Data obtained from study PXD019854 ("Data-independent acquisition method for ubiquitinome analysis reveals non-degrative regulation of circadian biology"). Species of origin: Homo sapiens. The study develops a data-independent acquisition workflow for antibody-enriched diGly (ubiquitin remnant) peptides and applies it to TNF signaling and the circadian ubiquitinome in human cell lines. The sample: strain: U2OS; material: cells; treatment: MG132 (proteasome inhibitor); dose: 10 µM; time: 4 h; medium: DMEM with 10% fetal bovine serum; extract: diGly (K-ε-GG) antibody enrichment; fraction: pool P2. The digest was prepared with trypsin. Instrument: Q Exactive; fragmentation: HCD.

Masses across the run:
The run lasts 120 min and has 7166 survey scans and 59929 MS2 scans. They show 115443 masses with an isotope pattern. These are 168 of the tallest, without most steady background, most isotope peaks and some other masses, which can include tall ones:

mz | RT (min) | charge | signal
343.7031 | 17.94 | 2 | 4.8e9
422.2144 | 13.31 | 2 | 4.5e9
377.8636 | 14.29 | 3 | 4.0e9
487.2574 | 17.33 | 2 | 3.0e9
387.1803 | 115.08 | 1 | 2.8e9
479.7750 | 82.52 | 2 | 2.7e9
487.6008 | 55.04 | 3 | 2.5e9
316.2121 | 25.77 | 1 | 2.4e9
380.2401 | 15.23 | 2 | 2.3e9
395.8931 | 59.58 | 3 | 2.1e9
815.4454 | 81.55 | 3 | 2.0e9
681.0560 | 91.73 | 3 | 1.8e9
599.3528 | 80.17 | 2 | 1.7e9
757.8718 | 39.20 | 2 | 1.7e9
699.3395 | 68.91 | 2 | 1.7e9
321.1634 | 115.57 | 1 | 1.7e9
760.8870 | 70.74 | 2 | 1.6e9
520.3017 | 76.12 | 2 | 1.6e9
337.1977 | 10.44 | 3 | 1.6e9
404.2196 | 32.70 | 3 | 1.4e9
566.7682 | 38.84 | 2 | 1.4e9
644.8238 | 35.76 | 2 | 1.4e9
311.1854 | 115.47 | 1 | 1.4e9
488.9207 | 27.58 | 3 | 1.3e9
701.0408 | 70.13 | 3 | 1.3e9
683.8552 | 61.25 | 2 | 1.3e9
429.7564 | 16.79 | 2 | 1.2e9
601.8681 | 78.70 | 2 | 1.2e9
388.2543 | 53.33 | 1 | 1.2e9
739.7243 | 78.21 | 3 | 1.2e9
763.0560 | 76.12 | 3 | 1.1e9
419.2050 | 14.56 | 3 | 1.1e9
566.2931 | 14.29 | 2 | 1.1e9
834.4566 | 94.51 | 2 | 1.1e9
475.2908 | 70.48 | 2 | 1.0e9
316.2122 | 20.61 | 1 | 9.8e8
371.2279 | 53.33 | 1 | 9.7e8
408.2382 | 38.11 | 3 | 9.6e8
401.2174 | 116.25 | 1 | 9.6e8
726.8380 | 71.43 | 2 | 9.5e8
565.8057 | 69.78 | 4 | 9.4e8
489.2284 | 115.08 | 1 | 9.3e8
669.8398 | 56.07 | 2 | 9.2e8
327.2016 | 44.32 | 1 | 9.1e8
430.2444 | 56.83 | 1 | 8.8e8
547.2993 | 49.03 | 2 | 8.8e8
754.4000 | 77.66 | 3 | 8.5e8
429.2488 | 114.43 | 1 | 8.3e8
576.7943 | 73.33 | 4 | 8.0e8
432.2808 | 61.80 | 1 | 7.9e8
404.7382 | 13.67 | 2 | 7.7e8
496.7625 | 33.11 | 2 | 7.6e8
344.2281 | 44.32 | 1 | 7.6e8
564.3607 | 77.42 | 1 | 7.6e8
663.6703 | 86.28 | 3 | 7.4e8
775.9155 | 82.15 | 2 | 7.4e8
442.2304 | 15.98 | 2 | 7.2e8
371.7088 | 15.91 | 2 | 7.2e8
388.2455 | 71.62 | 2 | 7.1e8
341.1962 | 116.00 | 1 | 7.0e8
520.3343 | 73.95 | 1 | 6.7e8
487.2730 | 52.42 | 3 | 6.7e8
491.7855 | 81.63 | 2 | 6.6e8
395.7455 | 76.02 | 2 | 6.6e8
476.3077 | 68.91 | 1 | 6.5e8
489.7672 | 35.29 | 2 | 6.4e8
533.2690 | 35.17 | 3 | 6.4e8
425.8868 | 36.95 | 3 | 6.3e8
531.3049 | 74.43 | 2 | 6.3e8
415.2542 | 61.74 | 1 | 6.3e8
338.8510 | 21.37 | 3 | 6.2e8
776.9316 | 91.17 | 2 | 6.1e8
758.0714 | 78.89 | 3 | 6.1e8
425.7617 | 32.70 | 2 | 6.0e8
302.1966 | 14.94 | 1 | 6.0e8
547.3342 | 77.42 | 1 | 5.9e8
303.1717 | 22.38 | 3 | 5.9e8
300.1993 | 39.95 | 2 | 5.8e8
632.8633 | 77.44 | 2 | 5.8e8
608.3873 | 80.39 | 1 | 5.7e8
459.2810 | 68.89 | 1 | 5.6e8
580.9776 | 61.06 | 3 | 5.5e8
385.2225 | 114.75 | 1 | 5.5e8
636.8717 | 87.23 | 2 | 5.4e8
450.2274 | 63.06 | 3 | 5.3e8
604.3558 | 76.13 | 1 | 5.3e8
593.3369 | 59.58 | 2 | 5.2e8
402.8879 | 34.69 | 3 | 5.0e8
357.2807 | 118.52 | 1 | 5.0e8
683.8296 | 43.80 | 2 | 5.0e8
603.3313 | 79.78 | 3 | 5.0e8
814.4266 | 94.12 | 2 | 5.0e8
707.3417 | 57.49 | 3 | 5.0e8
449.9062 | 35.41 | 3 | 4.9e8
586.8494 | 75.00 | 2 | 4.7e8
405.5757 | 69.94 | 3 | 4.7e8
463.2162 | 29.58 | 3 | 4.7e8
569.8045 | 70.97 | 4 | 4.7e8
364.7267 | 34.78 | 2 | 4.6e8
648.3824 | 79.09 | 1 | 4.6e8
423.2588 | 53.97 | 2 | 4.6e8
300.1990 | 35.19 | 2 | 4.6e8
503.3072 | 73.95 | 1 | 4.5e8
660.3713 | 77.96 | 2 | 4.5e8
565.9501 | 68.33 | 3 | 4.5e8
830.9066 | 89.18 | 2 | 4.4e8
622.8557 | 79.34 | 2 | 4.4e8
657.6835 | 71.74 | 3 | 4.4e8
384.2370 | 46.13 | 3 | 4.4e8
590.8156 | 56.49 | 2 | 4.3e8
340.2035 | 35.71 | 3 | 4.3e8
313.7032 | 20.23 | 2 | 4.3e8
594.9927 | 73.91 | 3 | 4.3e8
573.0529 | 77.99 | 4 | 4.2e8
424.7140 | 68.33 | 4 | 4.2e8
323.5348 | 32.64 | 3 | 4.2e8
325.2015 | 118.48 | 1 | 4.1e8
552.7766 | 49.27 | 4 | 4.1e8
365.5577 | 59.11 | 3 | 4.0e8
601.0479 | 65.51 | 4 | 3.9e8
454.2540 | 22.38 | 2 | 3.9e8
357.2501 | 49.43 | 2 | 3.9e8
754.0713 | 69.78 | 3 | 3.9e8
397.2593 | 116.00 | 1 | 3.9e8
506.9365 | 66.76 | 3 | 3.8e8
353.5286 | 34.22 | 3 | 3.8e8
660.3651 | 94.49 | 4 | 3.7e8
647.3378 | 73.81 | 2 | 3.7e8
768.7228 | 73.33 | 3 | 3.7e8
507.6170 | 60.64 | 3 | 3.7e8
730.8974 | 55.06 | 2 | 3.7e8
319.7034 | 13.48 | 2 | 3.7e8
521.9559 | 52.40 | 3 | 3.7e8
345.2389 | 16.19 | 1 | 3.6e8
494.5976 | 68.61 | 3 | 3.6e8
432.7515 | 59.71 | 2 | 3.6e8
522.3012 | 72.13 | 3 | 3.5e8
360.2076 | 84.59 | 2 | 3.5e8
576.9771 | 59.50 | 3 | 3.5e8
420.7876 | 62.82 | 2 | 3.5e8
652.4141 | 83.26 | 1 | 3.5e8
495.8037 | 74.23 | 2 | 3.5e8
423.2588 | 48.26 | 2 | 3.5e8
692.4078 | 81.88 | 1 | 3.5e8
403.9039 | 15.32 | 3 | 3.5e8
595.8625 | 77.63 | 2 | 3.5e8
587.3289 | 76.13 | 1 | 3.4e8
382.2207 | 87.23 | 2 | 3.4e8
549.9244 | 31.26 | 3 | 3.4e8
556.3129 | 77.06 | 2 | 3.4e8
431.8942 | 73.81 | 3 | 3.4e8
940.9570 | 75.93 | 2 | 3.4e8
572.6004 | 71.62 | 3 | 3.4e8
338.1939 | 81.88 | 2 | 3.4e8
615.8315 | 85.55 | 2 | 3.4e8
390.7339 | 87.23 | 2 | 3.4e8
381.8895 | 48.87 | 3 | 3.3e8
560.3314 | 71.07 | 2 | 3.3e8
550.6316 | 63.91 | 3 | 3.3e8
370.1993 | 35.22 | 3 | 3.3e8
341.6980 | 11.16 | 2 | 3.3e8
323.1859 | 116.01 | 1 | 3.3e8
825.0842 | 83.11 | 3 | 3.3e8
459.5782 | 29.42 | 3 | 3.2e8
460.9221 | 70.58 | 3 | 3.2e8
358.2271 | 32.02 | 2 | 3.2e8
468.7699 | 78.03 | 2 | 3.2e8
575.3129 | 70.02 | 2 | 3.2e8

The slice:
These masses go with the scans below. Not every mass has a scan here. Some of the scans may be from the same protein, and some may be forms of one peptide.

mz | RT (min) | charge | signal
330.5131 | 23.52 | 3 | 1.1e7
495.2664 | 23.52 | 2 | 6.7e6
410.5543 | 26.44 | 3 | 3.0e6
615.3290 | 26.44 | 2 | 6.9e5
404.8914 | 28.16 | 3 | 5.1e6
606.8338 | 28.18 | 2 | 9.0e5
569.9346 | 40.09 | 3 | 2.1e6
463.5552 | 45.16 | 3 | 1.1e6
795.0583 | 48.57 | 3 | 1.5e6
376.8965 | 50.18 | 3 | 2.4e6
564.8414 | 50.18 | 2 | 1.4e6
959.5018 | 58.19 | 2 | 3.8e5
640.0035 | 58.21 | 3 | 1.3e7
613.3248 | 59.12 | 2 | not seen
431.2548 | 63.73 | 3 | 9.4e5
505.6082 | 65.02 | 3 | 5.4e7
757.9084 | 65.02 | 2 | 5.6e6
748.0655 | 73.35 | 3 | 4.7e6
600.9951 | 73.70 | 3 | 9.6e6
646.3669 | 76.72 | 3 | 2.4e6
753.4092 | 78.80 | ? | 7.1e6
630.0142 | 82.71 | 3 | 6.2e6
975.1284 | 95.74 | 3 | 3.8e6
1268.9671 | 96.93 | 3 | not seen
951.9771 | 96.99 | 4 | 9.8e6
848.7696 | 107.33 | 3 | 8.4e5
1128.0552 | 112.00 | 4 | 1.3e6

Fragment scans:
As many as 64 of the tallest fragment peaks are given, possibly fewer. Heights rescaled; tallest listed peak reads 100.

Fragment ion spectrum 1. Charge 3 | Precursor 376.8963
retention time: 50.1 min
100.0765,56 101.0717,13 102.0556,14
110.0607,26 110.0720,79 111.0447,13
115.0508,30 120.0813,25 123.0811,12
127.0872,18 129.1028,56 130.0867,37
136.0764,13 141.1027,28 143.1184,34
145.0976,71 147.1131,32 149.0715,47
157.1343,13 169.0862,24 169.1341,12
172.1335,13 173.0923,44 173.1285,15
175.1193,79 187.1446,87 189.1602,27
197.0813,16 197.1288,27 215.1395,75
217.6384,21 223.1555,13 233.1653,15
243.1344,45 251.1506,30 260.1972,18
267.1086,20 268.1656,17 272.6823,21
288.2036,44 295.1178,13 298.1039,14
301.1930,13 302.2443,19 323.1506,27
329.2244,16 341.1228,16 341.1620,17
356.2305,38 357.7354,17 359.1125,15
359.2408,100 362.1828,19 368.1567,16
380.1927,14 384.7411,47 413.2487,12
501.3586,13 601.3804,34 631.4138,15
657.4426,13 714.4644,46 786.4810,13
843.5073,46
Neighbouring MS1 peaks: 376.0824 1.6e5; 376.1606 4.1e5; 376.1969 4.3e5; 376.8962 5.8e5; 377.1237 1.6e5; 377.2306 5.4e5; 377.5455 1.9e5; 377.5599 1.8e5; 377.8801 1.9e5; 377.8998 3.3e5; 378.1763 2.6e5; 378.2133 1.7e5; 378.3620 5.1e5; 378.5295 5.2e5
Putative peptide: ATIELK[GG]ALR 0.99
Source protein: SWI/SNF-related matrix-associated actin-dependent regulator of chromatin subfamily A member 4 (SMARCA4, P51532)
What each peak is:
Imm-E: 102.0556
a2: 145.0976
b2: 173.0923
y1: 175.1193
b3-H2O: 268.1656
y2: 288.2036
y4^2+: 301.1930
y5^2+: 357.7354
y3: 359.2408
y6-H2O^2+: 413.2487
y4: 601.3804
y5: 714.4644
y6: 843.5073

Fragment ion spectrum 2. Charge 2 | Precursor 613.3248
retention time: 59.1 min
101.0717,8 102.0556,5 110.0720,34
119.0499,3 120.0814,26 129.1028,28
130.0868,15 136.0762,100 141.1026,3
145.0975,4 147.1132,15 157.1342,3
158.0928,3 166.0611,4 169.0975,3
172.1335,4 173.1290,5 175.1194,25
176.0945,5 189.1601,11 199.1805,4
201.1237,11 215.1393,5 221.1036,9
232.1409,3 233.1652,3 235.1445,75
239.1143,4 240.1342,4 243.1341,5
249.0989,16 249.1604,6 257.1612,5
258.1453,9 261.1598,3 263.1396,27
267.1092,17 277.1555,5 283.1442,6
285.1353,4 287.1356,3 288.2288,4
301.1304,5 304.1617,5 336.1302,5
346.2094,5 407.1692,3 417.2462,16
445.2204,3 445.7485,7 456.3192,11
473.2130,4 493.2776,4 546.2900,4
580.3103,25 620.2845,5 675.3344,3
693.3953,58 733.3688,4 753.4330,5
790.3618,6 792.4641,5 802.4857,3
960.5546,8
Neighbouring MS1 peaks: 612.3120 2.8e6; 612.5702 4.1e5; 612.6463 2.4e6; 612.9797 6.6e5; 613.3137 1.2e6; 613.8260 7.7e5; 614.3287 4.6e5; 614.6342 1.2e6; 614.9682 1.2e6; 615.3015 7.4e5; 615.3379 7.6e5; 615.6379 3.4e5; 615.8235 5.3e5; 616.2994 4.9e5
Putative peptide: ATYHFIFAQK 0.99
Source protein: Bridge-like lipid transfer protein family member 1 (BLTP1, Q2LD37)
What each peak is:
Imm-Q: 101.0717
Imm-H: 110.0720
Imm-F: 120.0814
y1-H2O: 129.1028
y1-NH3: 130.0868
Imm-Y: 136.0762
a2: 145.0975
y1: 147.1132
y2-H2O: 257.1612
y2-NH3: 258.1453
y3: 346.2094
a4: 445.2204
y7^2+: 445.7485
b4: 473.2130
y4: 493.2776
b5: 620.2845
b6: 733.3688
y6: 753.4330

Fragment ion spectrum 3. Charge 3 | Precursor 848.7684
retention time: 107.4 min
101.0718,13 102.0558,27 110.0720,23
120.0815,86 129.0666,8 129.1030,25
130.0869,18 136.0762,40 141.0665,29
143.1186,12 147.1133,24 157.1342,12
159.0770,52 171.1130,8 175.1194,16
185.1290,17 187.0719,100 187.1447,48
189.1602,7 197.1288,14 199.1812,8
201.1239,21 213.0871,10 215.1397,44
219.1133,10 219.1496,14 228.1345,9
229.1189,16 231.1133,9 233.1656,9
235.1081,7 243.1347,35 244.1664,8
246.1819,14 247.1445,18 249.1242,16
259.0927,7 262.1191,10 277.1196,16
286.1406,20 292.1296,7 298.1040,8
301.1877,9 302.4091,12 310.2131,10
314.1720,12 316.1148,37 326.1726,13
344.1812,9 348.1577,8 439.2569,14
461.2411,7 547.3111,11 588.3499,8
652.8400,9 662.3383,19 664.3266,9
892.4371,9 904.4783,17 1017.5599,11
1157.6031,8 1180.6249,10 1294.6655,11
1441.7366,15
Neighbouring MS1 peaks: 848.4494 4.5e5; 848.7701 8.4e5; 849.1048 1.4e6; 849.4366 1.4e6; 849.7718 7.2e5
Putative peptide: GEEFALEITIFNYLK[GG]DATEVK 0.99
Source protein: CD109 antigen (CD109, Q6YHK3)
What each peak is:
Imm-E: 102.0558
Imm-F: 120.0815
y1-H2O: 129.1030
y1-NH3: 130.0869
Imm-Y: 136.0762
y1: 147.1133
int. AL-CO: 157.1342
a2: 159.0770
int. AL: 185.1290
b2: 187.0719
int. IT-CO: 187.1447
int. IT-H2O: 197.1288
int. EV-CO: 201.1239
int. IT: 215.1397
int. FA: 219.1133
int. EV: 229.1189
int. LE: 243.1347
y2: 246.1819
int. EF-CO: 249.1242
int. EE: 259.0927
int. FN: 262.1191
int. EF: 277.1196
b3-H2O: 298.1040
int. ALE: 314.1720
b3: 316.1148
int. EIT-H2O: 326.1726
int. EIT: 344.1812
int. EFA: 348.1577
int. EFAL: 461.2411
y5: 547.3111
y6: 662.3383
y7: 904.4783
y8: 1017.5599
y9: 1180.6249
y10: 1294.6655
y11: 1441.7366

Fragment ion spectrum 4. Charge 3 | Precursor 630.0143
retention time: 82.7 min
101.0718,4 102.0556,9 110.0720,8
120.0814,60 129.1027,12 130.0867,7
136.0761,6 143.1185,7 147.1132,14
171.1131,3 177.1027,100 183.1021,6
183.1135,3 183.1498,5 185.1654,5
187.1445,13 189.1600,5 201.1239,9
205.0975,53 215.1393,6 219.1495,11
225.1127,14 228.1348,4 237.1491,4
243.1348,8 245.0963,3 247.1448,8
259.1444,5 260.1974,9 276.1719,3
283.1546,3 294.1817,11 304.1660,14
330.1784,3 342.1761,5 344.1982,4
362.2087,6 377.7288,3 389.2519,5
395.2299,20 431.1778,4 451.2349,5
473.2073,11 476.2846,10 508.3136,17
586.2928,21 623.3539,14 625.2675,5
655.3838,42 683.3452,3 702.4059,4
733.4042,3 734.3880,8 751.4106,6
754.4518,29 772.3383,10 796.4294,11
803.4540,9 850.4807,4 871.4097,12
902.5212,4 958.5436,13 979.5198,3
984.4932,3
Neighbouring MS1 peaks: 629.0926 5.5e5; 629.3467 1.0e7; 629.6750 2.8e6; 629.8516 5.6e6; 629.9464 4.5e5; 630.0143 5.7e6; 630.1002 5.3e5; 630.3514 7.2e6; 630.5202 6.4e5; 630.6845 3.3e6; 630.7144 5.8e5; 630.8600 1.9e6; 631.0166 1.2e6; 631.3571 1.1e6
Putative peptide: M[Oxidation]PEVIPILEVQFSK[GG]K 0.99
Source protein: Synaptosomal-associated protein 47 (SNAP47, Q5SQN1)
What each peak is:
Imm-Q: 101.0718
Imm-E: 102.0556
Imm-F: 120.0814
y1-H2O: 129.1027
y1-NH3: 130.0867
y1: 147.1132
b2: 245.0963
y2: 389.2519
b4: 473.2073
y3: 476.2846
b5: 586.2928
y4: 623.3539
b6: 683.3452
y5-H2O: 733.4042
y5-NH3: 734.3880
y5: 751.4106
b7: 796.4294
y6: 850.4807
y7: 979.5198

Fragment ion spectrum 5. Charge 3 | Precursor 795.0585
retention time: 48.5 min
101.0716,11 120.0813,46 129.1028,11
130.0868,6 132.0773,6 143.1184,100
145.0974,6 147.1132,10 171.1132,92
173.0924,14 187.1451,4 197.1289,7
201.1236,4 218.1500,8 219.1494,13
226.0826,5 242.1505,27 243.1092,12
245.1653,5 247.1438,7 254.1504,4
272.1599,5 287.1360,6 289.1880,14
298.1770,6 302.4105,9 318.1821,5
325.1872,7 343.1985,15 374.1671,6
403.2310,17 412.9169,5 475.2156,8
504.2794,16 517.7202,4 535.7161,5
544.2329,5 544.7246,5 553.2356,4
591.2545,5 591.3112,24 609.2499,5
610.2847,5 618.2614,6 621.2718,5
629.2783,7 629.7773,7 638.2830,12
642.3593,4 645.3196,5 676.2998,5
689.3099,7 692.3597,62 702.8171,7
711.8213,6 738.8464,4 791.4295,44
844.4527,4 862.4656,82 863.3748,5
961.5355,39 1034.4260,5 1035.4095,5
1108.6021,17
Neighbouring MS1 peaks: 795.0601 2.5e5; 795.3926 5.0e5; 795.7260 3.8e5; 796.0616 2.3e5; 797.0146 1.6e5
Putative peptide: AVATGK[GG]M[Oxidation]DENQFVAVTSTNAAK 0.99
Source protein: Dihydropyrimidinase-related protein 3 (DPYSL3, Q14195) (or a close relative)
What each peak is:
Imm-Q: 101.0716
Imm-F: 120.0813
y1-H2O: 129.1028
y1-NH3: 130.0868
a2: 143.1184
y3^2+: 145.0974
y1: 147.1132
b2: 171.1132
int. AT: 173.0924
y2-NH3: 201.1236
y2: 218.1500
int. FV-CO: 219.1494
b3: 242.1505
int. NQ: 243.1092
int. FV: 247.1438
y3-NH3: 272.1599
int. TNA: 287.1360
y3: 289.1880
int. FVA: 318.1821
b4-H2O: 325.1872
b4: 343.1985
int. STNA: 374.1671
y4: 403.2310
y5: 504.2794
y6: 591.3112
b11-H2O^2+: 629.2783
b11-NH3^2+: 629.7773
b11^2+: 638.2830
b6: 642.3593
y7: 692.3597
b12-H2O^2+: 702.8171
b12^2+: 711.8213
y8: 791.4295
y9-H2O: 844.4527
y9: 862.4656
y10: 961.5355
y11: 1108.6021

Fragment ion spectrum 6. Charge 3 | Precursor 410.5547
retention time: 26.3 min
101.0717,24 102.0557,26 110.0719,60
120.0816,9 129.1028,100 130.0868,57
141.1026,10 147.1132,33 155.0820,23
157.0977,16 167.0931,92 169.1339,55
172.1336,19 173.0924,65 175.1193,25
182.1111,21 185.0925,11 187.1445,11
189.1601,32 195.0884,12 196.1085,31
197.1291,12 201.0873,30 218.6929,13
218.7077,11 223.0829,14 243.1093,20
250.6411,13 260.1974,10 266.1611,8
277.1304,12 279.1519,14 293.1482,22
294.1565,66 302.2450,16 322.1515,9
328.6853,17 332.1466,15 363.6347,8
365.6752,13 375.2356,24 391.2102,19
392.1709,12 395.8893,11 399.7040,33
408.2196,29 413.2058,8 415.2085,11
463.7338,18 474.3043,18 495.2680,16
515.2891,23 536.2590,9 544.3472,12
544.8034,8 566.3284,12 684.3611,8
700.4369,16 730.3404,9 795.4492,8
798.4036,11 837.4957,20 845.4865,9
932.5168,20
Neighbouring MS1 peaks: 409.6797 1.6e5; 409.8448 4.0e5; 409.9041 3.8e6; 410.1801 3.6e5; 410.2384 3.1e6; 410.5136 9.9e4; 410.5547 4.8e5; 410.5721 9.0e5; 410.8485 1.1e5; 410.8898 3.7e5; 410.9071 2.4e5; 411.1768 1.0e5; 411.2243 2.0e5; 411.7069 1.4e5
Putative peptide: AEPSEK[GG]VSLR 0.99
Source protein: CD109 antigen (CD109, Q6YHK3)
What each peak is:
Imm-E: 102.0557
a2: 173.0924
y1: 175.1193
b2: 201.0873
y3: 375.2356
y4: 474.3043
y8^2+: 515.2891
y6: 845.4865
y7: 932.5168

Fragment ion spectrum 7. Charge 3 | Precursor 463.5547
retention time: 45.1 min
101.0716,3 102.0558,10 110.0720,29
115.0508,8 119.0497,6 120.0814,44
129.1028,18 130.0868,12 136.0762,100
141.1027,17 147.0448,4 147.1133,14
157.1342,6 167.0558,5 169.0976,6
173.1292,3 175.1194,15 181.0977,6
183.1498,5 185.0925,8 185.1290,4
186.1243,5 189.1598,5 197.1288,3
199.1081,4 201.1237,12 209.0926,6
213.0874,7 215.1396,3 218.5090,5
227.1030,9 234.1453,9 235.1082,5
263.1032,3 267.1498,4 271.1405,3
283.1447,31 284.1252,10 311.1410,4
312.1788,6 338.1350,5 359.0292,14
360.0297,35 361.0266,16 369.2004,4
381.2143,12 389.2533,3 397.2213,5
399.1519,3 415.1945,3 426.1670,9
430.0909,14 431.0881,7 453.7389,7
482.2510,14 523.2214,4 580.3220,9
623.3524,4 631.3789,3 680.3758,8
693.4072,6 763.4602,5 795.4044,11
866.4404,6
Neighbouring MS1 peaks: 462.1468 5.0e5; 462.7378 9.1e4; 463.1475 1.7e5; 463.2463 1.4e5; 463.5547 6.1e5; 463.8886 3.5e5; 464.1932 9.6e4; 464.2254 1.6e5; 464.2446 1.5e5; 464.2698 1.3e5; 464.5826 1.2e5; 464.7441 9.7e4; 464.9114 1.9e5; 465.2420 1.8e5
Putative peptide: unassigned

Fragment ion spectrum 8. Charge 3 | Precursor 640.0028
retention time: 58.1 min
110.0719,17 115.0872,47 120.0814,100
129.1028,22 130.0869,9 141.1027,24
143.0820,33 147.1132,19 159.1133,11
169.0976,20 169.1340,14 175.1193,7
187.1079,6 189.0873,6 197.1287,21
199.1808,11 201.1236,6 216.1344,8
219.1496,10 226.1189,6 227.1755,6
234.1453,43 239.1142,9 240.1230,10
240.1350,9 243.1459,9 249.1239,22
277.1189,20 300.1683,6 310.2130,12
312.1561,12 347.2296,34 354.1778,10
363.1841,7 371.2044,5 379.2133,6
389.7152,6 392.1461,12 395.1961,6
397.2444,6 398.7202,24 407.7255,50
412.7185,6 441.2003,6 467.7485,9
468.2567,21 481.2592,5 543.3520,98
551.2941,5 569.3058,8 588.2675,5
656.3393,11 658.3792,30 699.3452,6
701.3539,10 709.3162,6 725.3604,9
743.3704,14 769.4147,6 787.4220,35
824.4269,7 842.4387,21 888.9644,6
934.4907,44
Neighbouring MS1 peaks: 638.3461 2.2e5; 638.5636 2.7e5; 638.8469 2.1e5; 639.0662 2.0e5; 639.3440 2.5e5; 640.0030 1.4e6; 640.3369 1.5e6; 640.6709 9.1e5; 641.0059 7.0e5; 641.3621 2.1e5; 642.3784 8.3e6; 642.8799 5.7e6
Putative peptide: AAPAGK[GG]TSSVFEDPVISK 0.99
Source protein: Small ribosomal subunit protein uS7m (MRPS7, Q9Y2R9)
What each peak is:
a2: 115.0872
Imm-F: 120.0814
y1-H2O: 129.1028
y1-NH3: 130.0869
int. AP-CO: 141.1027
b2: 143.0820
y1: 147.1132
int. SV-CO: 159.1133
int. AP: 169.0976
int. PV-CO: 169.1340
int. SV: 187.1079
int. TS: 189.0873
int. PV: 197.1287
int. IS: 201.1236
y2-H2O: 216.1344
int. PAG: 226.1189
y2: 234.1453
b3: 240.1350
int. FE-CO: 249.1239
int. FE: 277.1189
int. GK[GG]: 300.1683
int. PVI: 310.2130
int. DPV: 312.1561
y3: 347.2296
int. AGK[GG]: 371.2044
int. FED: 392.1461
int. PVIS: 397.2444
int. EDPV: 441.2003
y8^2+: 467.7485
int. PAGK[GG]: 468.2567
y5: 543.3520
int. PAGK[GG]T: 569.3058
int. PAGK[GG]TS: 656.3393
y6: 658.3792
y7-H2O: 769.4147
y7: 787.4220
y8: 934.4907

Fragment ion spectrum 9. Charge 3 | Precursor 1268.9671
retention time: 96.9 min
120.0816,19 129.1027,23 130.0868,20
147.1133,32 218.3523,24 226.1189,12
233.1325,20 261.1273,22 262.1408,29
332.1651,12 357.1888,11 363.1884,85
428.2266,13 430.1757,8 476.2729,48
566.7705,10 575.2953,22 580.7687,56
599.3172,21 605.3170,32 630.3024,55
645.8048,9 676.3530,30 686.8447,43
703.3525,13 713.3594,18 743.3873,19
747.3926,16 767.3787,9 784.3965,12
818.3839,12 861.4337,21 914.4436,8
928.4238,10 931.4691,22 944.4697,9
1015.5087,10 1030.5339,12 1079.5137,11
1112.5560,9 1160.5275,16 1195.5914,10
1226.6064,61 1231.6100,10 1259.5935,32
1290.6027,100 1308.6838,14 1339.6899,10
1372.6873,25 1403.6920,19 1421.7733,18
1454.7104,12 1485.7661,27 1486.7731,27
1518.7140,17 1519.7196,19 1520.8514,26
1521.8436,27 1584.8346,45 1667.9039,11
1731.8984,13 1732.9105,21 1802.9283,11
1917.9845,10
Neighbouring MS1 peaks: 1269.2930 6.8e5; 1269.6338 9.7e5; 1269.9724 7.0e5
Putative peptide: M[Oxidation]LAEDELRDAVLLVFANK[GG]QDLPNAM[Oxidation]NAAEITDK 0.99
Source protein: ADP-ribosylation factor 1 (ARF1, P84077) (or a close relative)
What each peak is:
Imm-F: 120.0816
y1-H2O: 129.1027
y1-NH3: 130.0868
y1: 147.1133
a2: 233.1325
b2: 261.1273
y2: 262.1408
b3: 332.1651
int. NK[GG]: 357.1888
y3: 363.1884
int. ANK[GG]: 428.2266
int. PNAM[Oxidation]: 430.1757
y4: 476.2729
int. FANK[GG]: 575.2953
b10^2+: 580.7687
int. K[GG]QDL: 599.3172
y5: 605.3170
b11^2+: 630.3024
y12^2+: 645.8048
y6: 676.3530
b12^2+: 686.8447
b13^2+: 743.3873
y7: 747.3926
y8: 861.4337
y9-CH4SO: 944.4697
y10-CH4SO: 1015.5087
y10: 1079.5137
b10: 1160.5275
b11-CH4SO: 1195.5914
y12-CH4SO: 1226.6064
a11: 1231.6100
b11: 1259.5935
y12: 1290.6027
b12-CH4SO: 1308.6838
y13-CH4SO: 1339.6899
b12: 1372.6873
y13: 1403.6920
b13-CH4SO: 1421.7733
y14-CH4SO: 1454.7104
b13: 1485.7661
b13 isotope: 1486.7731
y14: 1518.7140
y14 isotope: 1519.7196
b14: 1584.8346
b15-CH4SO: 1667.9039
b15: 1731.8984
b15 isotope: 1732.9105
b16: 1802.9283

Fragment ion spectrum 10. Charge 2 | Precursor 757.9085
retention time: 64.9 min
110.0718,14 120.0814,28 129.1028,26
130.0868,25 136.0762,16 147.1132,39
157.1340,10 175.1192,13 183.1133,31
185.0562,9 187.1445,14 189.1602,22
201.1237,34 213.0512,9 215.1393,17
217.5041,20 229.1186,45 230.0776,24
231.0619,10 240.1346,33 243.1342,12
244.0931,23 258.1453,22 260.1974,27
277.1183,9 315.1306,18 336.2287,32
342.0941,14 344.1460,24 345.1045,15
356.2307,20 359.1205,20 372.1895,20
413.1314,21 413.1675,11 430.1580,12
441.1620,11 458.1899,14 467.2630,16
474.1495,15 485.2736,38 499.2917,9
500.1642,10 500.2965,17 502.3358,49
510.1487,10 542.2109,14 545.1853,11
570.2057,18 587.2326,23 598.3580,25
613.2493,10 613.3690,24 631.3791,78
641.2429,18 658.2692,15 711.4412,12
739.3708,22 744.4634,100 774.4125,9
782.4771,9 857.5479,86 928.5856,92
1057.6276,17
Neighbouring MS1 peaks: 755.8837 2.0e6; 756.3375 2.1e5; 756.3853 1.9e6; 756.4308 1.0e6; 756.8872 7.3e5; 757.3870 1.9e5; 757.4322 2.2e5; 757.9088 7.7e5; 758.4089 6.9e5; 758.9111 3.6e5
Putative peptide: LDDNEALIEK[GG]LK 0.99
Source protein: Signal recognition particle subunit SRP54 (SRP54, P61011)
What each peak is:
y1-H2O: 129.1028
y1-NH3: 130.0868
y1: 147.1132
a2: 201.1237
int. IE-CO: 215.1393
b2: 229.1186
int. DN: 230.0776
int. DD: 231.0619
int. IE: 243.1342
int. NE: 244.0931
y2: 260.1974
int. NEA: 315.1306
b3: 344.1460
int. DDN: 345.1045
int. K[GG]L: 356.2307
int. DNE: 359.1205
int. EK[GG]: 372.1895
int. DNEA: 430.1580
b4-NH3: 441.1620
b4: 458.1899
int. IEK[GG]-H2O: 467.2630
int. DDNE: 474.1495
int. IEK[GG]: 485.2736
y3: 502.3358
b5-NH3: 570.2057
b5: 587.2326
int. LIEK[GG]: 598.3580
y4-H2O: 613.3690
y4: 631.3791
b6-NH3: 641.2429
b6: 658.2692
y5: 744.4634
y6: 857.5479
y7: 928.5856
y8: 1057.6276

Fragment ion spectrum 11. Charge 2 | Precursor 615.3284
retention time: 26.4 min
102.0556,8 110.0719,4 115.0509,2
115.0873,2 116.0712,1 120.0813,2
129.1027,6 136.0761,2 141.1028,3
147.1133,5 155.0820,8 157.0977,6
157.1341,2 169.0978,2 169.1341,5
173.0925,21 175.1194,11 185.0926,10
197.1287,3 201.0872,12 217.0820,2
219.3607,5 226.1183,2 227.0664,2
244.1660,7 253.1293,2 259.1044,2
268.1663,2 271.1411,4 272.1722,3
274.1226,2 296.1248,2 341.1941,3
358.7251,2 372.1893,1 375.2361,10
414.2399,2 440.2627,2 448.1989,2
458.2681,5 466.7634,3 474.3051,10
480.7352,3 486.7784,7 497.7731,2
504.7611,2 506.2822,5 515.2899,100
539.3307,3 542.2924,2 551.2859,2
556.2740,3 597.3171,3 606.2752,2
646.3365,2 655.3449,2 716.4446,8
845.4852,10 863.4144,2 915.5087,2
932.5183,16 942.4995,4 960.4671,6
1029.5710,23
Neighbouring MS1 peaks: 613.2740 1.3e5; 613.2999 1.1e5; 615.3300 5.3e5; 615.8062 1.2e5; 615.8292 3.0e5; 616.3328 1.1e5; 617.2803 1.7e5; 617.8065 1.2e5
Same neutral mass as scan 6, in a different charge state and at about the same time. The peaks in common include scan 6's b2, y1, y3, y4, y6, y7 and y8^2+.
Putative peptide: AEPSEK[GG]VSLR 0.99
Source protein: CD109 antigen (CD109, Q6YHK3)
What each peak is:
Imm-E: 102.0556
int. PS-CO: 157.0977
a2: 173.0925
y1: 175.1194
int. PS: 185.0926
b2: 201.0872
int. SE: 217.0820
y5^2+: 358.7251
int. EK[GG]: 372.1893
y3: 375.2361
y6-H2O^2+: 414.2399
y7^2+: 466.7634
y4: 474.3051
y8-H2O^2+: 506.2822
y8^2+: 515.2899
int. PSEK[GG]: 556.2740
int. PSEK[GG]V: 655.3449
y5: 716.4446
y6: 845.4852
y7: 932.5183
y8: 1029.5710

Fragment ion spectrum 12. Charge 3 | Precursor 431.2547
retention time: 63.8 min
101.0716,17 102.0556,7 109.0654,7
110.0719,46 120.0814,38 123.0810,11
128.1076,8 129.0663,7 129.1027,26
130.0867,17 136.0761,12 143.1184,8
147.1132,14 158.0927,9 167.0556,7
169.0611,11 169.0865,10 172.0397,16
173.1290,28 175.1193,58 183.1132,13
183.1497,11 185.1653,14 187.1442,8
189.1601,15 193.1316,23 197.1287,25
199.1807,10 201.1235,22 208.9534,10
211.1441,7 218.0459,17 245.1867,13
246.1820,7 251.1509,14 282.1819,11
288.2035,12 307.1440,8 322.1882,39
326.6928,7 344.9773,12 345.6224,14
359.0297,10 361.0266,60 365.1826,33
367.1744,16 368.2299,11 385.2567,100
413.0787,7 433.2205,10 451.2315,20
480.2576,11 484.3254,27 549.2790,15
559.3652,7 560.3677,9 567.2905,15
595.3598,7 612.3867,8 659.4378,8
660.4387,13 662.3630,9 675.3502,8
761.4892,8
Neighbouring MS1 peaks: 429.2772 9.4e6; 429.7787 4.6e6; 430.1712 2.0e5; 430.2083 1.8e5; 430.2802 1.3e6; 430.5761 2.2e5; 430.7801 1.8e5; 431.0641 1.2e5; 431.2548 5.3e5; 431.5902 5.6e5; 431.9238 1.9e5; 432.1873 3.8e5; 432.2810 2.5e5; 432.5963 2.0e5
Putative peptide: TQHLSLQVPLR 0.99
Source protein: Bridge-like lipid transfer protein family member 1 (BLTP1, Q2LD37)
What each peak is:
Imm-Q: 101.0716
Imm-H: 110.0719
y1-NH3: 158.0927
y1: 175.1193
y3^2+: 193.1316
y2: 288.2035
b3: 367.1744
y3-NH3: 368.2299
y3: 385.2567
b4: 480.2576
y4: 484.3254
b5-H2O: 549.2790
b5: 567.2905
y5-NH3: 595.3598
y5: 612.3867
b6-H2O: 662.3630

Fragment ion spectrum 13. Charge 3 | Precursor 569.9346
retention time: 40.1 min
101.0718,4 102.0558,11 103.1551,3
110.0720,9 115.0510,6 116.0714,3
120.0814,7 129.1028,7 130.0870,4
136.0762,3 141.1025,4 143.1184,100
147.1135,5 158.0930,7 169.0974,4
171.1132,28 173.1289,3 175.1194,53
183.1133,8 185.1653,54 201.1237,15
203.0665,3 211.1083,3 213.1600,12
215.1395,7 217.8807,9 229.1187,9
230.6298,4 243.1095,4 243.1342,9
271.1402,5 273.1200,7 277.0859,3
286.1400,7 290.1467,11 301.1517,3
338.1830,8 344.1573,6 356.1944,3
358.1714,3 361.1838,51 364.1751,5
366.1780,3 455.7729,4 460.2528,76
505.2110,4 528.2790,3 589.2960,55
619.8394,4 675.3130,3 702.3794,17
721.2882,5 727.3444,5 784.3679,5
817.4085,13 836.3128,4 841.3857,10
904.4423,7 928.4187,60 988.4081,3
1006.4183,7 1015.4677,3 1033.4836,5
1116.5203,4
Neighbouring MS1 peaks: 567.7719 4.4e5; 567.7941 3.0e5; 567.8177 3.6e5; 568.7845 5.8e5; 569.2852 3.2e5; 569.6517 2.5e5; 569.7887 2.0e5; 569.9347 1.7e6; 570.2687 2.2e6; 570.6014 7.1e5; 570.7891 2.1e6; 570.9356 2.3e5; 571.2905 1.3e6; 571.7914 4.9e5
Putative peptide: GLDK[GG]M[Oxidation]ESDLEVADR 0.99
Source protein: Synaptosomal-associated protein 47 (SNAP47, Q5SQN1)
What each peak is:
Imm-E: 102.0558
a2: 143.1184
y1-NH3: 158.0930
b2: 171.1132
y1: 175.1194
int. LD-CO: 201.1237
int. SD: 203.0665
int. LE-CO: 215.1395
int. LD: 229.1187
y4^2+: 230.6298
int. LE: 243.1342
y2-NH3: 273.1200
int. M[Oxidation]E: 277.0859
b3: 286.1400
y2: 290.1467
y3-NH3: 344.1573
int. DK[GG]: 358.1714
y3: 361.1838
y4: 460.2528
int. DK[GG]M[Oxidation]: 505.2110
b4: 528.2790
y5: 589.2960
b5: 675.3130
y6: 702.3794
y7: 817.4085
y8: 904.4423
b8-H2O: 988.4081
b8: 1006.4183
y9-H2O: 1015.4677
y9: 1033.4836
y10-CH4SO: 1116.5203

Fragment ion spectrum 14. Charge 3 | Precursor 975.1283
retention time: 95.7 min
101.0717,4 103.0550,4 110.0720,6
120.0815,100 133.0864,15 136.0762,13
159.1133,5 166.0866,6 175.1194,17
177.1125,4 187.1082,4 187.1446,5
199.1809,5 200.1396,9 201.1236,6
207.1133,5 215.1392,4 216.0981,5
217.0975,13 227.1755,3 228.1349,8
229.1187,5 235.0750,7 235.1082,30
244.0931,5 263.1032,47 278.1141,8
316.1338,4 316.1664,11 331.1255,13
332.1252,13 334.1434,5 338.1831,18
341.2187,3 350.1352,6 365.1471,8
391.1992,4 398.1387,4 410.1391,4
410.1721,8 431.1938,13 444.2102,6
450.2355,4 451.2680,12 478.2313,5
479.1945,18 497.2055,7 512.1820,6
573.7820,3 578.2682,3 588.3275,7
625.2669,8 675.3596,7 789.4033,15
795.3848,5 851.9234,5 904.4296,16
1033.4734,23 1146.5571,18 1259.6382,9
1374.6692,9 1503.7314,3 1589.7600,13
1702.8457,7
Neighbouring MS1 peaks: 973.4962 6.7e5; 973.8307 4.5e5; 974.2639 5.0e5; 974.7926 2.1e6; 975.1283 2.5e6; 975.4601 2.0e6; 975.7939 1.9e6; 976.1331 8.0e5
Putative peptide: FDFSVM[Oxidation]SYNILSQDLLEDNSHLYR as its M+1 isotope 0.98
Source protein: Protein angel homolog 2 (ANGEL2, Q5VTE6)
What each peak is:
Imm-Q: 101.0717
Imm-H: 110.0720
Imm-F: 120.0815
Imm-Y: 136.0762
int. SV-CO: 159.1133
y1: 175.1194
int. SV: 187.1082
int. IL-CO: 199.1809
int. NI-CO: 200.1396
int. LS: 201.1236
int. SQ: 216.0981
int. IL: 227.1755
int. NI: 228.1349
int. DL: 229.1187
int. M[Oxidation]S: 235.0750
a2: 235.1082
int. QD: 244.0931
b2: 263.1032
int. YN: 278.1141
int. SVM[Oxidation]-H2O: 316.1338
int. SQD: 331.1255
int. DFS-H2O: 332.1252
int. SVM[Oxidation]: 334.1434
y2: 338.1831
int. NIL: 341.2187
int. DFS: 350.1352
int. SYN: 365.1471
int. YNI: 391.1992
int. M[Oxidation]SY: 398.1387
b3: 410.1721
y7-NH3^2+: 444.2102
y3: 451.2680
int. SYNI: 478.2313
b4-H2O: 479.1945
b4: 497.2055
int. M[Oxidation]SYN: 512.1820
y9^2+: 573.7820
b5-H2O: 578.2682
y4: 588.3275
y5: 675.3596
y6: 789.4033
y13^2+: 795.3848
y14^2+: 851.9234
y7: 904.4296
y8: 1033.4734
y9: 1146.5571
y10: 1259.6382
y11: 1374.6692
y13: 1589.7600
y14: 1702.8457

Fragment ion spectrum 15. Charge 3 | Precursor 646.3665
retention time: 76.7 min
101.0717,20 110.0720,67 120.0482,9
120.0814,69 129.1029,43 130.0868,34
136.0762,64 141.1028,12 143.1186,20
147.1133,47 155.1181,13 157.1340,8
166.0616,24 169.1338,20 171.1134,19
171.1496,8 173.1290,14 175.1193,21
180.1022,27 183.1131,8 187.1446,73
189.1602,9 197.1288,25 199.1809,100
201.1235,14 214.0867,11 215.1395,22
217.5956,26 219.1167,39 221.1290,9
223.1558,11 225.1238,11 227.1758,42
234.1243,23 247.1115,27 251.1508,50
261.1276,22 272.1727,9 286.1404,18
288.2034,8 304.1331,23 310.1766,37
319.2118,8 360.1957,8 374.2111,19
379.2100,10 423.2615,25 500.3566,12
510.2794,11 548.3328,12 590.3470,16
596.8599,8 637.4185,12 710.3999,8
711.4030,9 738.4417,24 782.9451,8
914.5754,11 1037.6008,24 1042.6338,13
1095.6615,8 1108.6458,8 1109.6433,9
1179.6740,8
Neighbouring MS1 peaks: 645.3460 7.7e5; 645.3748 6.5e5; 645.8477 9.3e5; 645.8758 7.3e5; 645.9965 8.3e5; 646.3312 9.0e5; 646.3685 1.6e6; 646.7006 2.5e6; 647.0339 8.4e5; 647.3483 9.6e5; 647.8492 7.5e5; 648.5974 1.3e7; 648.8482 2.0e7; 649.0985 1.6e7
Putative peptide: ILM[Oxidation]VGLDAAGK[GG]TTILYK 0.99
Source protein: ADP-ribosylation factor 1 (ARF1, P84077) (or a close relative)
What each peak is:
y1-H2O: 129.1029
y1-NH3: 130.0868
Imm-Y: 136.0762
y1: 147.1133
a2: 199.1809
b2: 227.1758
int. GLD: 286.1404
int. M[Oxidation]VG: 304.1331
y2: 310.1766
int. LM[Oxidation]V: 360.1957
b3: 374.2111
y3: 423.2615
y10^2+: 590.3470
y6: 738.4417
y8: 1037.6008
y9: 1108.6458
y9 isotope: 1109.6433
y10: 1179.6740

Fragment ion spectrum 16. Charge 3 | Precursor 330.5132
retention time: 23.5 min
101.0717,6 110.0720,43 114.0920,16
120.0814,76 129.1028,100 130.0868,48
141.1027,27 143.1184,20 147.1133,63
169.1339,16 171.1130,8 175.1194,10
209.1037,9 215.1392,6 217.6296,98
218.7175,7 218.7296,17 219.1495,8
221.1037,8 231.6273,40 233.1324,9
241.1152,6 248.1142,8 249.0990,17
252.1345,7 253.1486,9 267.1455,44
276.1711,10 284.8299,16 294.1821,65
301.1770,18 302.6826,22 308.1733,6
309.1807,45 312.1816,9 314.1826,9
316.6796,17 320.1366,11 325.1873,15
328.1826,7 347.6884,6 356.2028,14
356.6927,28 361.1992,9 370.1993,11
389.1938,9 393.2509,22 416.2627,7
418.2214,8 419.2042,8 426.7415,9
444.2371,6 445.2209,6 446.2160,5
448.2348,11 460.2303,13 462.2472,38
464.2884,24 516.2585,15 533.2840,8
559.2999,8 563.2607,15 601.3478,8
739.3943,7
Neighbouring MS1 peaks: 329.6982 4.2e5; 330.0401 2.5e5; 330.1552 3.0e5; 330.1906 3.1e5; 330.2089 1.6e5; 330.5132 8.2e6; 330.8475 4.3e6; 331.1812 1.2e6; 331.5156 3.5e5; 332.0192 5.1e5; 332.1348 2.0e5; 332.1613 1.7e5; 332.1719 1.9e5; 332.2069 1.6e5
Putative peptide: M[Oxidation]IQHAVFK 0.99
Source protein: Signal recognition particle subunit SRP54 (SRP54, P61011)
What each peak is:
Imm-Q: 101.0717
Imm-H: 110.0720
Imm-F: 120.0814
y1-H2O: 129.1028
y1-NH3: 130.0868
y1: 147.1133
a2: 233.1324
y2-H2O: 276.1711
y2: 294.1821
y5^2+: 301.1770
int. HAV: 308.1733
prec-CH4SO^3+: 309.1807
b3-CH4SO: 325.1873
y6-NH3^2+: 356.6927
y3: 393.2509
b4-CH4SO: 462.2472
y4: 464.2884
b5-CH4SO: 533.2840
y5: 601.3478

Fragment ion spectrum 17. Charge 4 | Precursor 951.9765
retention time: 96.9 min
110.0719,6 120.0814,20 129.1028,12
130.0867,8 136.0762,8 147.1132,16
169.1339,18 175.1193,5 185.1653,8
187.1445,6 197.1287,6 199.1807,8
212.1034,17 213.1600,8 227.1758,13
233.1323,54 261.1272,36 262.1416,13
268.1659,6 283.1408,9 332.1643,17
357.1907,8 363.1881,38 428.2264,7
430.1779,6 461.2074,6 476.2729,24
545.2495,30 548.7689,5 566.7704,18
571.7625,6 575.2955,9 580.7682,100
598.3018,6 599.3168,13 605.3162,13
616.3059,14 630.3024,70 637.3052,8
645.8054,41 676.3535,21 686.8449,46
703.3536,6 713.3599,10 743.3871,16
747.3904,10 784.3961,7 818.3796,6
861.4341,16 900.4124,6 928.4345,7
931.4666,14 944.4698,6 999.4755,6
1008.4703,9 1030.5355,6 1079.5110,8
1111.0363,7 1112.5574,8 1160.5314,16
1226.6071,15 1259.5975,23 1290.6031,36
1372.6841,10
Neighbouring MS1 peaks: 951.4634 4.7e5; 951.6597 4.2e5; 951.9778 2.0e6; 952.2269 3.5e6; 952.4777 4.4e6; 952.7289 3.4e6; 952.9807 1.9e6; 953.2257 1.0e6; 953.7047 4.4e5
The same neutral mass as scan 9, at another charge and at about the same time. The peaks in common include scan 9's y4, y5, y6, y7, y8, y10, y12 and y12^2+.
Putative peptide: M[Oxidation]LAEDELRDAVLLVFANK[GG]QDLPNAM[Oxidation]NAAEITDK 0.99
Source protein: ADP-ribosylation factor 1 (ARF1, P84077) (or a close relative)
What each peak is:
Imm-F: 120.0814
y1-H2O: 129.1028
y1-NH3: 130.0867
y1: 147.1132
int. VL-CO: 185.1653
b2-CH4SO: 197.1287
int. LL-CO: 199.1807
int. PN: 212.1034
int. VL: 213.1600
int. LL: 227.1758
a2: 233.1323
b2: 261.1272
y2: 262.1416
b3-CH4SO: 268.1659
int. PNA: 283.1408
b3: 332.1643
int. NK[GG]: 357.1907
y3: 363.1881
int. ANK[GG]: 428.2264
int. PNAM[Oxidation]: 430.1779
b4: 461.2074
y4: 476.2729
b9^2+: 545.2495
b10-H2O^2+: 571.7625
int. FANK[GG]: 575.2955
b10^2+: 580.7682
int. K[GG]QDL: 599.3168
y5: 605.3162
b11^2+: 630.3024
y12^2+: 645.8054
y6: 676.3535
b12^2+: 686.8449
b13^2+: 743.3871
y7: 747.3904
y8: 861.4341
y9-CH4SO: 944.4698
y9: 1008.4703
y10: 1079.5110
y19^2+: 1111.0363
b10: 1160.5314
y12-CH4SO: 1226.6071
b11: 1259.5975
y12: 1290.6031
b12: 1372.6841

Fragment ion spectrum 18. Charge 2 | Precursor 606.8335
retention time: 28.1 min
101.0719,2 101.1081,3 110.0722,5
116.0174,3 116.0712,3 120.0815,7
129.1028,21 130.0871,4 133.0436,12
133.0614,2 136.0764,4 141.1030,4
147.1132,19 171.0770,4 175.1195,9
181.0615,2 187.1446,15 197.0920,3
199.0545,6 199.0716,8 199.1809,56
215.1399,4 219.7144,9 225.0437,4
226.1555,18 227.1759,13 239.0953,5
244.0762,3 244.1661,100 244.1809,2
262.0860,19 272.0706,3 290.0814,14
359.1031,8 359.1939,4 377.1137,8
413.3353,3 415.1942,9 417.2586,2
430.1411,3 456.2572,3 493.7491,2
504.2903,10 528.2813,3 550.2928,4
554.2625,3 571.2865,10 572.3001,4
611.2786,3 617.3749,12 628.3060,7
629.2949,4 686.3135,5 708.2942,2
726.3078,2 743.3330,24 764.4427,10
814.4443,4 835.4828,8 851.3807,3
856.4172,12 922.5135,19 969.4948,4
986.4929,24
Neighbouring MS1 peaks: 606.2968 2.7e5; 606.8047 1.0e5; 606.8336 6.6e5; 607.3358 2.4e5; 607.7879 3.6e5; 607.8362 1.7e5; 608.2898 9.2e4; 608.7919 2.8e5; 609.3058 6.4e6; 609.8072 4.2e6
Putative peptide: ILGDK[GG]NVDPK 0.99
Source protein: Protein angel homolog 2 (ANGEL2, Q5VTE6)
What each peak is:
Imm-K: 101.1081
y1-H2O: 129.1028
y1-NH3: 130.0871
y1: 147.1132
a2: 199.1809
y2-H2O: 226.1555
b2: 227.1759
y2: 244.1661
y3: 359.1939
int. GDK[GG]: 415.1942
int. K[GG]NV: 456.2572
y8^2+: 493.7491
int. LGDK[GG]: 528.2813
y9^2+: 550.2928
int. DK[GG]NV: 571.2865
y5: 572.3001
y6: 814.4443
b8: 969.4948
y8: 986.4929

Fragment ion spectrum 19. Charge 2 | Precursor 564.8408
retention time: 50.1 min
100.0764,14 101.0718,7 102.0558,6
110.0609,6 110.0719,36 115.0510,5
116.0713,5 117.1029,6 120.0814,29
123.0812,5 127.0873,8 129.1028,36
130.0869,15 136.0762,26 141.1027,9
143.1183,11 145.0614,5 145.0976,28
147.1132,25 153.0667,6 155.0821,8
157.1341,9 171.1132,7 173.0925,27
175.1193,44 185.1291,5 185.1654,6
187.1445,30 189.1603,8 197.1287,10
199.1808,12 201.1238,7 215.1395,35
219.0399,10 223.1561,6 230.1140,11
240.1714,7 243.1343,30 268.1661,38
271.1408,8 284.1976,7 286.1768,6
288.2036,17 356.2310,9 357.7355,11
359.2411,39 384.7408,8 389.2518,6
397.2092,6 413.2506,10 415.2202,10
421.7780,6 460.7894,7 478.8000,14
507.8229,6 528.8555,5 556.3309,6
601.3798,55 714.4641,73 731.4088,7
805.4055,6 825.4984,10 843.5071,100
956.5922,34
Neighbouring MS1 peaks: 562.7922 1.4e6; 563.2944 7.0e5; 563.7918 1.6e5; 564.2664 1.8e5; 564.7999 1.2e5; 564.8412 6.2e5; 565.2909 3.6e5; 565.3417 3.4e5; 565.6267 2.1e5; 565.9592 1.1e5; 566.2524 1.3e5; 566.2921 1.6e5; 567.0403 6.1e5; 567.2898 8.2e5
Same neutral mass as scan 1, at another charge and at about the same time. Recurring here: scan 1's b2, y1, y2, y3, y4, y5, y5^2+ and y6.
Putative peptide: ATIELK[GG]ALR 0.99
Source protein: SWI/SNF-related matrix-associated actin-dependent regulator of chromatin subfamily A member 4 (SMARCA4, P51532)
What each peak is:
Imm-E: 102.0558
a2: 145.0976
b2-H2O: 155.0821
int. AL-CO: 157.1341
b2: 173.0925
y1: 175.1193
int. AL: 185.1291
int. TI-CO: 187.1445
int. TI-H2O: 197.1287
int. TI: 215.1395
int. IE: 243.1343
b3-H2O: 268.1661
b3: 286.1768
y2: 288.2036
int. LK[GG]: 356.2310
y5^2+: 357.7355
y3: 359.2411
b4-H2O: 397.2092
y6-H2O^2+: 413.2506
b4: 415.2202
y7^2+: 478.8000
prec-NH3^2+: 556.3309
y4: 601.3798
y5: 714.4641
y6-H2O: 825.4984
y6: 843.5071
y7: 956.5922

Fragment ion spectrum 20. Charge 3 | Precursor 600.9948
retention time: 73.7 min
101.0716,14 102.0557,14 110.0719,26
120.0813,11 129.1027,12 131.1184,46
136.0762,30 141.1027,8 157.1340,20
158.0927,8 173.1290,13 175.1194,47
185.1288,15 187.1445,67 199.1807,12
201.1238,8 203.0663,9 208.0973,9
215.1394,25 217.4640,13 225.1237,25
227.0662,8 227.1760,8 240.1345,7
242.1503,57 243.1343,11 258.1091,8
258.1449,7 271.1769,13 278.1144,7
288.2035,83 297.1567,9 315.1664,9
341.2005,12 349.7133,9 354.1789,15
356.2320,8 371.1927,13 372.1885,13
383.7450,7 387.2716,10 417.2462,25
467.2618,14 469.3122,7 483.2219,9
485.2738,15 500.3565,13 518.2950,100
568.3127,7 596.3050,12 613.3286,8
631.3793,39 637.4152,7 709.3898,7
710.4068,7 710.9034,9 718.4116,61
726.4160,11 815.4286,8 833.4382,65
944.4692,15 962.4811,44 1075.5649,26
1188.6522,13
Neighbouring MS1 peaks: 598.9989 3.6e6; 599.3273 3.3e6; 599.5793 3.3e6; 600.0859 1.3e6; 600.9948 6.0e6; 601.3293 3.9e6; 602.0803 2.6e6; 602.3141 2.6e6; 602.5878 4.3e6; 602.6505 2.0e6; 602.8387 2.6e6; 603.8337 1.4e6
Putative peptide: IQEK[GG]LLEDSLTELR 0.99
Source protein: Cation channel sperm-associated protein 1 (CATSPER1, Q8NEC5)
What each peak is:
Imm-Q: 101.0716
Imm-E: 102.0557
y1-NH3: 158.0927
int. SL-CO: 173.1290
y1: 175.1194
int. LT-CO: 187.1445
int. LL-CO: 199.1807
int. SL: 201.1238
int. DS: 203.0663
int. LT: 215.1394
b2-NH3: 225.1237
int. LL: 227.1760
b2: 242.1503
int. LE: 243.1343
int. QE: 258.1091
y2-NH3: 271.1769
y2: 288.2035
int. EK[GG]-H2O: 354.1789
int. K[GG]L: 356.2320
b3: 371.1927
int. EK[GG]: 372.1885
y3: 417.2462
int. EK[GG]L-H2O: 467.2618
int. K[GG]LL: 469.3122
int. EK[GG]L: 485.2738
y4: 518.2950
b4-NH3: 596.3050
b4: 613.3286
y5: 631.3793
b5-NH3: 709.3898
y6: 718.4116
b5: 726.4160
y7-H2O: 815.4286
y7: 833.4382
y8-H2O: 944.4692
y8: 962.4811
y9: 1075.5649
y10: 1188.6522

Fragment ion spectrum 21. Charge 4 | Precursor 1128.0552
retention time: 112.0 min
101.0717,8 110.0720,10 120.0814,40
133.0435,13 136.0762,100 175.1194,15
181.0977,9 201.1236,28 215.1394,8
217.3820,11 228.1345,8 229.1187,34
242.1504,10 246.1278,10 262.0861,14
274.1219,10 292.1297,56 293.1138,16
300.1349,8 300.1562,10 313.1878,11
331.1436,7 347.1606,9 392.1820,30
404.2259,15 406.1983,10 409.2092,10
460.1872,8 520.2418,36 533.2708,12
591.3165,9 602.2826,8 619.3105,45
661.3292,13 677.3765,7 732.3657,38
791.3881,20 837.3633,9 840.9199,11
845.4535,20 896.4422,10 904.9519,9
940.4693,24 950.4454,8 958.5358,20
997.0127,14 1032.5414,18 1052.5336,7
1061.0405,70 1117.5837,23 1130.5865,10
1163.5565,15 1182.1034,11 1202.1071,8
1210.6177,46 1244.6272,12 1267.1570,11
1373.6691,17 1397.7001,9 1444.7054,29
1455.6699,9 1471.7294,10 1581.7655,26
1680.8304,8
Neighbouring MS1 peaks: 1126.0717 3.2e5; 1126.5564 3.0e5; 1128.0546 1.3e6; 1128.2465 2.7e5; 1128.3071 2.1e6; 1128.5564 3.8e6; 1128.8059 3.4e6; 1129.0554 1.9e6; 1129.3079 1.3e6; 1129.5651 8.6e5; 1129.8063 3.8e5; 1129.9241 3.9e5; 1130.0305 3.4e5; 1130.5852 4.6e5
Putative peptide: DLYQVSNTELYEIFTC[Carbamidomethyl]LGELGAIAQVHAENGDIIAQEQTR 0.99
Source protein: Dihydropyrimidinase-related protein 3 (DPYSL3, Q14195)
What each peak is:
Imm-Q: 101.0717
Imm-H: 110.0720
Imm-F: 120.0814
Imm-C(cam): 133.0435
Imm-Y: 136.0762
y1: 175.1194
a2: 201.1236
int. QV: 228.1345
b2: 229.1187
int. LGA: 242.1504
int. C[Carbamidomethyl]L-CO: 246.1278
int. TC[Carbamidomethyl]: 262.0861
int. C[Carbamidomethyl]L: 274.1219
int. YQ: 292.1297
int. YE: 293.1138
int. LGE: 300.1562
int. IAQ: 313.1878
int. C[Carbamidomethyl]LG: 331.1436
b3: 392.1820
y3: 404.2259
int. ELY: 406.1983
int. C[Carbamidomethyl]LGE: 460.1872
b4: 520.2418
y4: 533.2708
a5: 591.3165
b5-NH3: 602.2826
b5: 619.3105
y5: 661.3292
y6: 732.3657
y14^2+: 791.3881
y15^2+: 840.9199
y7: 845.4535
y16-NH3^2+: 896.4422
y16^2+: 904.9519
y17^2+: 940.4693
y8: 958.5358
y18^2+: 997.0127
y20-NH3^2+: 1052.5336
y20^2+: 1061.0405
y21^2+: 1117.5837
y10: 1130.5865
b10: 1163.5565
y22^2+: 1182.1034
y23-NH3^2+: 1202.1071
y23^2+: 1210.6177
y11: 1244.6272
y24^2+: 1267.1570
y12: 1373.6691
y26^2+: 1397.7001
y13: 1444.7054
b12: 1455.6699
y14: 1581.7655
y15: 1680.8304

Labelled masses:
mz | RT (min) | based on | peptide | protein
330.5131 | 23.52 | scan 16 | M[Oxidation]IQHAVFK | SRP54
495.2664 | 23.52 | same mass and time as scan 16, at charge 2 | M[Oxidation]IQHAVFK | SRP54
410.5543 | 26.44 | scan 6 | AEPSEK[GG]VSLR | CD109
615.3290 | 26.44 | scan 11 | AEPSEK[GG]VSLR | CD109
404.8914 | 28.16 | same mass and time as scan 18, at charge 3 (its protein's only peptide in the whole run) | ILGDK[GG]NVDPK | ANGEL2 (rests on one peptide)
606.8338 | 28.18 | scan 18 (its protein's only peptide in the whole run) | ILGDK[GG]NVDPK | ANGEL2 (rests on one peptide)
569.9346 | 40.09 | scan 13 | GLDK[GG]M[Oxidation]ESDLEVADR | SNAP47
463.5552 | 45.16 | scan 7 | unassigned | -
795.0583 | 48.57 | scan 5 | AVATGK[GG]M[Oxidation]DENQFVAVTSTNAAK | DPYSL3 (or a close relative)
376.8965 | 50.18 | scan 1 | ATIELK[GG]ALR | SMARCA4
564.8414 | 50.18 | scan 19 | ATIELK[GG]ALR | SMARCA4
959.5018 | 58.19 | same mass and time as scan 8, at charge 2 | AAPAGK[GG]TSSVFEDPVISK | MRPS7
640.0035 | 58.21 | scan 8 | AAPAGK[GG]TSSVFEDPVISK | MRPS7
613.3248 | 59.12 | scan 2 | ATYHFIFAQK | BLTP1
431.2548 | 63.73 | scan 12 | TQHLSLQVPLR | BLTP1
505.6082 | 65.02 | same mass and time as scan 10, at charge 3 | LDDNEALIEK[GG]LK | SRP54
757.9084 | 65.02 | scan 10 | LDDNEALIEK[GG]LK | SRP54
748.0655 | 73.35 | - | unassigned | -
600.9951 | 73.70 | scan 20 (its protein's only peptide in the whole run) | IQEK[GG]LLEDSLTELR | CATSPER1 (rests on one peptide)
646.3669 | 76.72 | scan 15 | ILM[Oxidation]VGLDAAGK[GG]TTILYK | ARF1 (or a close relative)
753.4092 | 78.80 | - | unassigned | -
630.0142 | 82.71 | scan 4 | M[Oxidation]PEVIPILEVQFSK[GG]K | SNAP47
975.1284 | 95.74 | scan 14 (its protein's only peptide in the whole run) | FDFSVM[Oxidation]SYNILSQDLLEDNSHLYR as its M+1 isotope | ANGEL2 (rests on one peptide)
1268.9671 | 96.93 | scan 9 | M[Oxidation]LAEDELRDAVLLVFANK[GG]QDLPNAM[Oxidation]NAAEITDK | ARF1 (or a close relative)
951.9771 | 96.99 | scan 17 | M[Oxidation]LAEDELRDAVLLVFANK[GG]QDLPNAM[Oxidation]NAAEITDK | ARF1 (or a close relative)
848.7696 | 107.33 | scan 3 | GEEFALEITIFNYLK[GG]DATEVK | CD109
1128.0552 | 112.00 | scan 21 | DLYQVSNTELYEIFTC[Carbamidomethyl]LGELGAIAQVHAENGDIIAQEQTR | DPYSL3

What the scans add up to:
- Scans 2 and 12: 2 peptides of Bridge-like lipid transfer protein family member 1 (BLTP1, Q2LD37). These scans cover residues 486-495 and 1215-1225 of its 5005 residues.
- Scans 3, 6 and 11: 2 peptides of CD109 antigen (CD109, Q6YHK3). These scans cover residues 568-577 and 761-781 of its 1445 residues.
- Scans 4 and 13: 2 peptides of Synaptosomal-associated protein 47 (SNAP47, Q5SQN1). These scans cover residues 198-211 and 332-346 of its 464 residues.
- Scans 5 and 21: 2 peptides of Dihydropyrimidinase-related protein 3 (DPYSL3, Q14195). These scans cover residues 172-211 and 369-390 of its 570 residues. 1 of the peptides could also come from a close relative.
- Scans 9, 15 and 17: 2 peptides of ADP-ribosylation factor 1 (ARF1, P84077). These scans cover residues 20-36 and 110-142 of its 181 residues. Each could also come from a close relative.
- Scans 10 and 16: 2 peptides of Signal recognition particle subunit SRP54 (SRP54, P61011). These scans cover residues 74-81 and 312-323 of its 504 residues.
- Scans 14 and 18: 2 peptides of Protein angel homolog 2 (ANGEL2, Q5VTE6). These scans cover residues 148-157 and 165-188 of its 544 residues.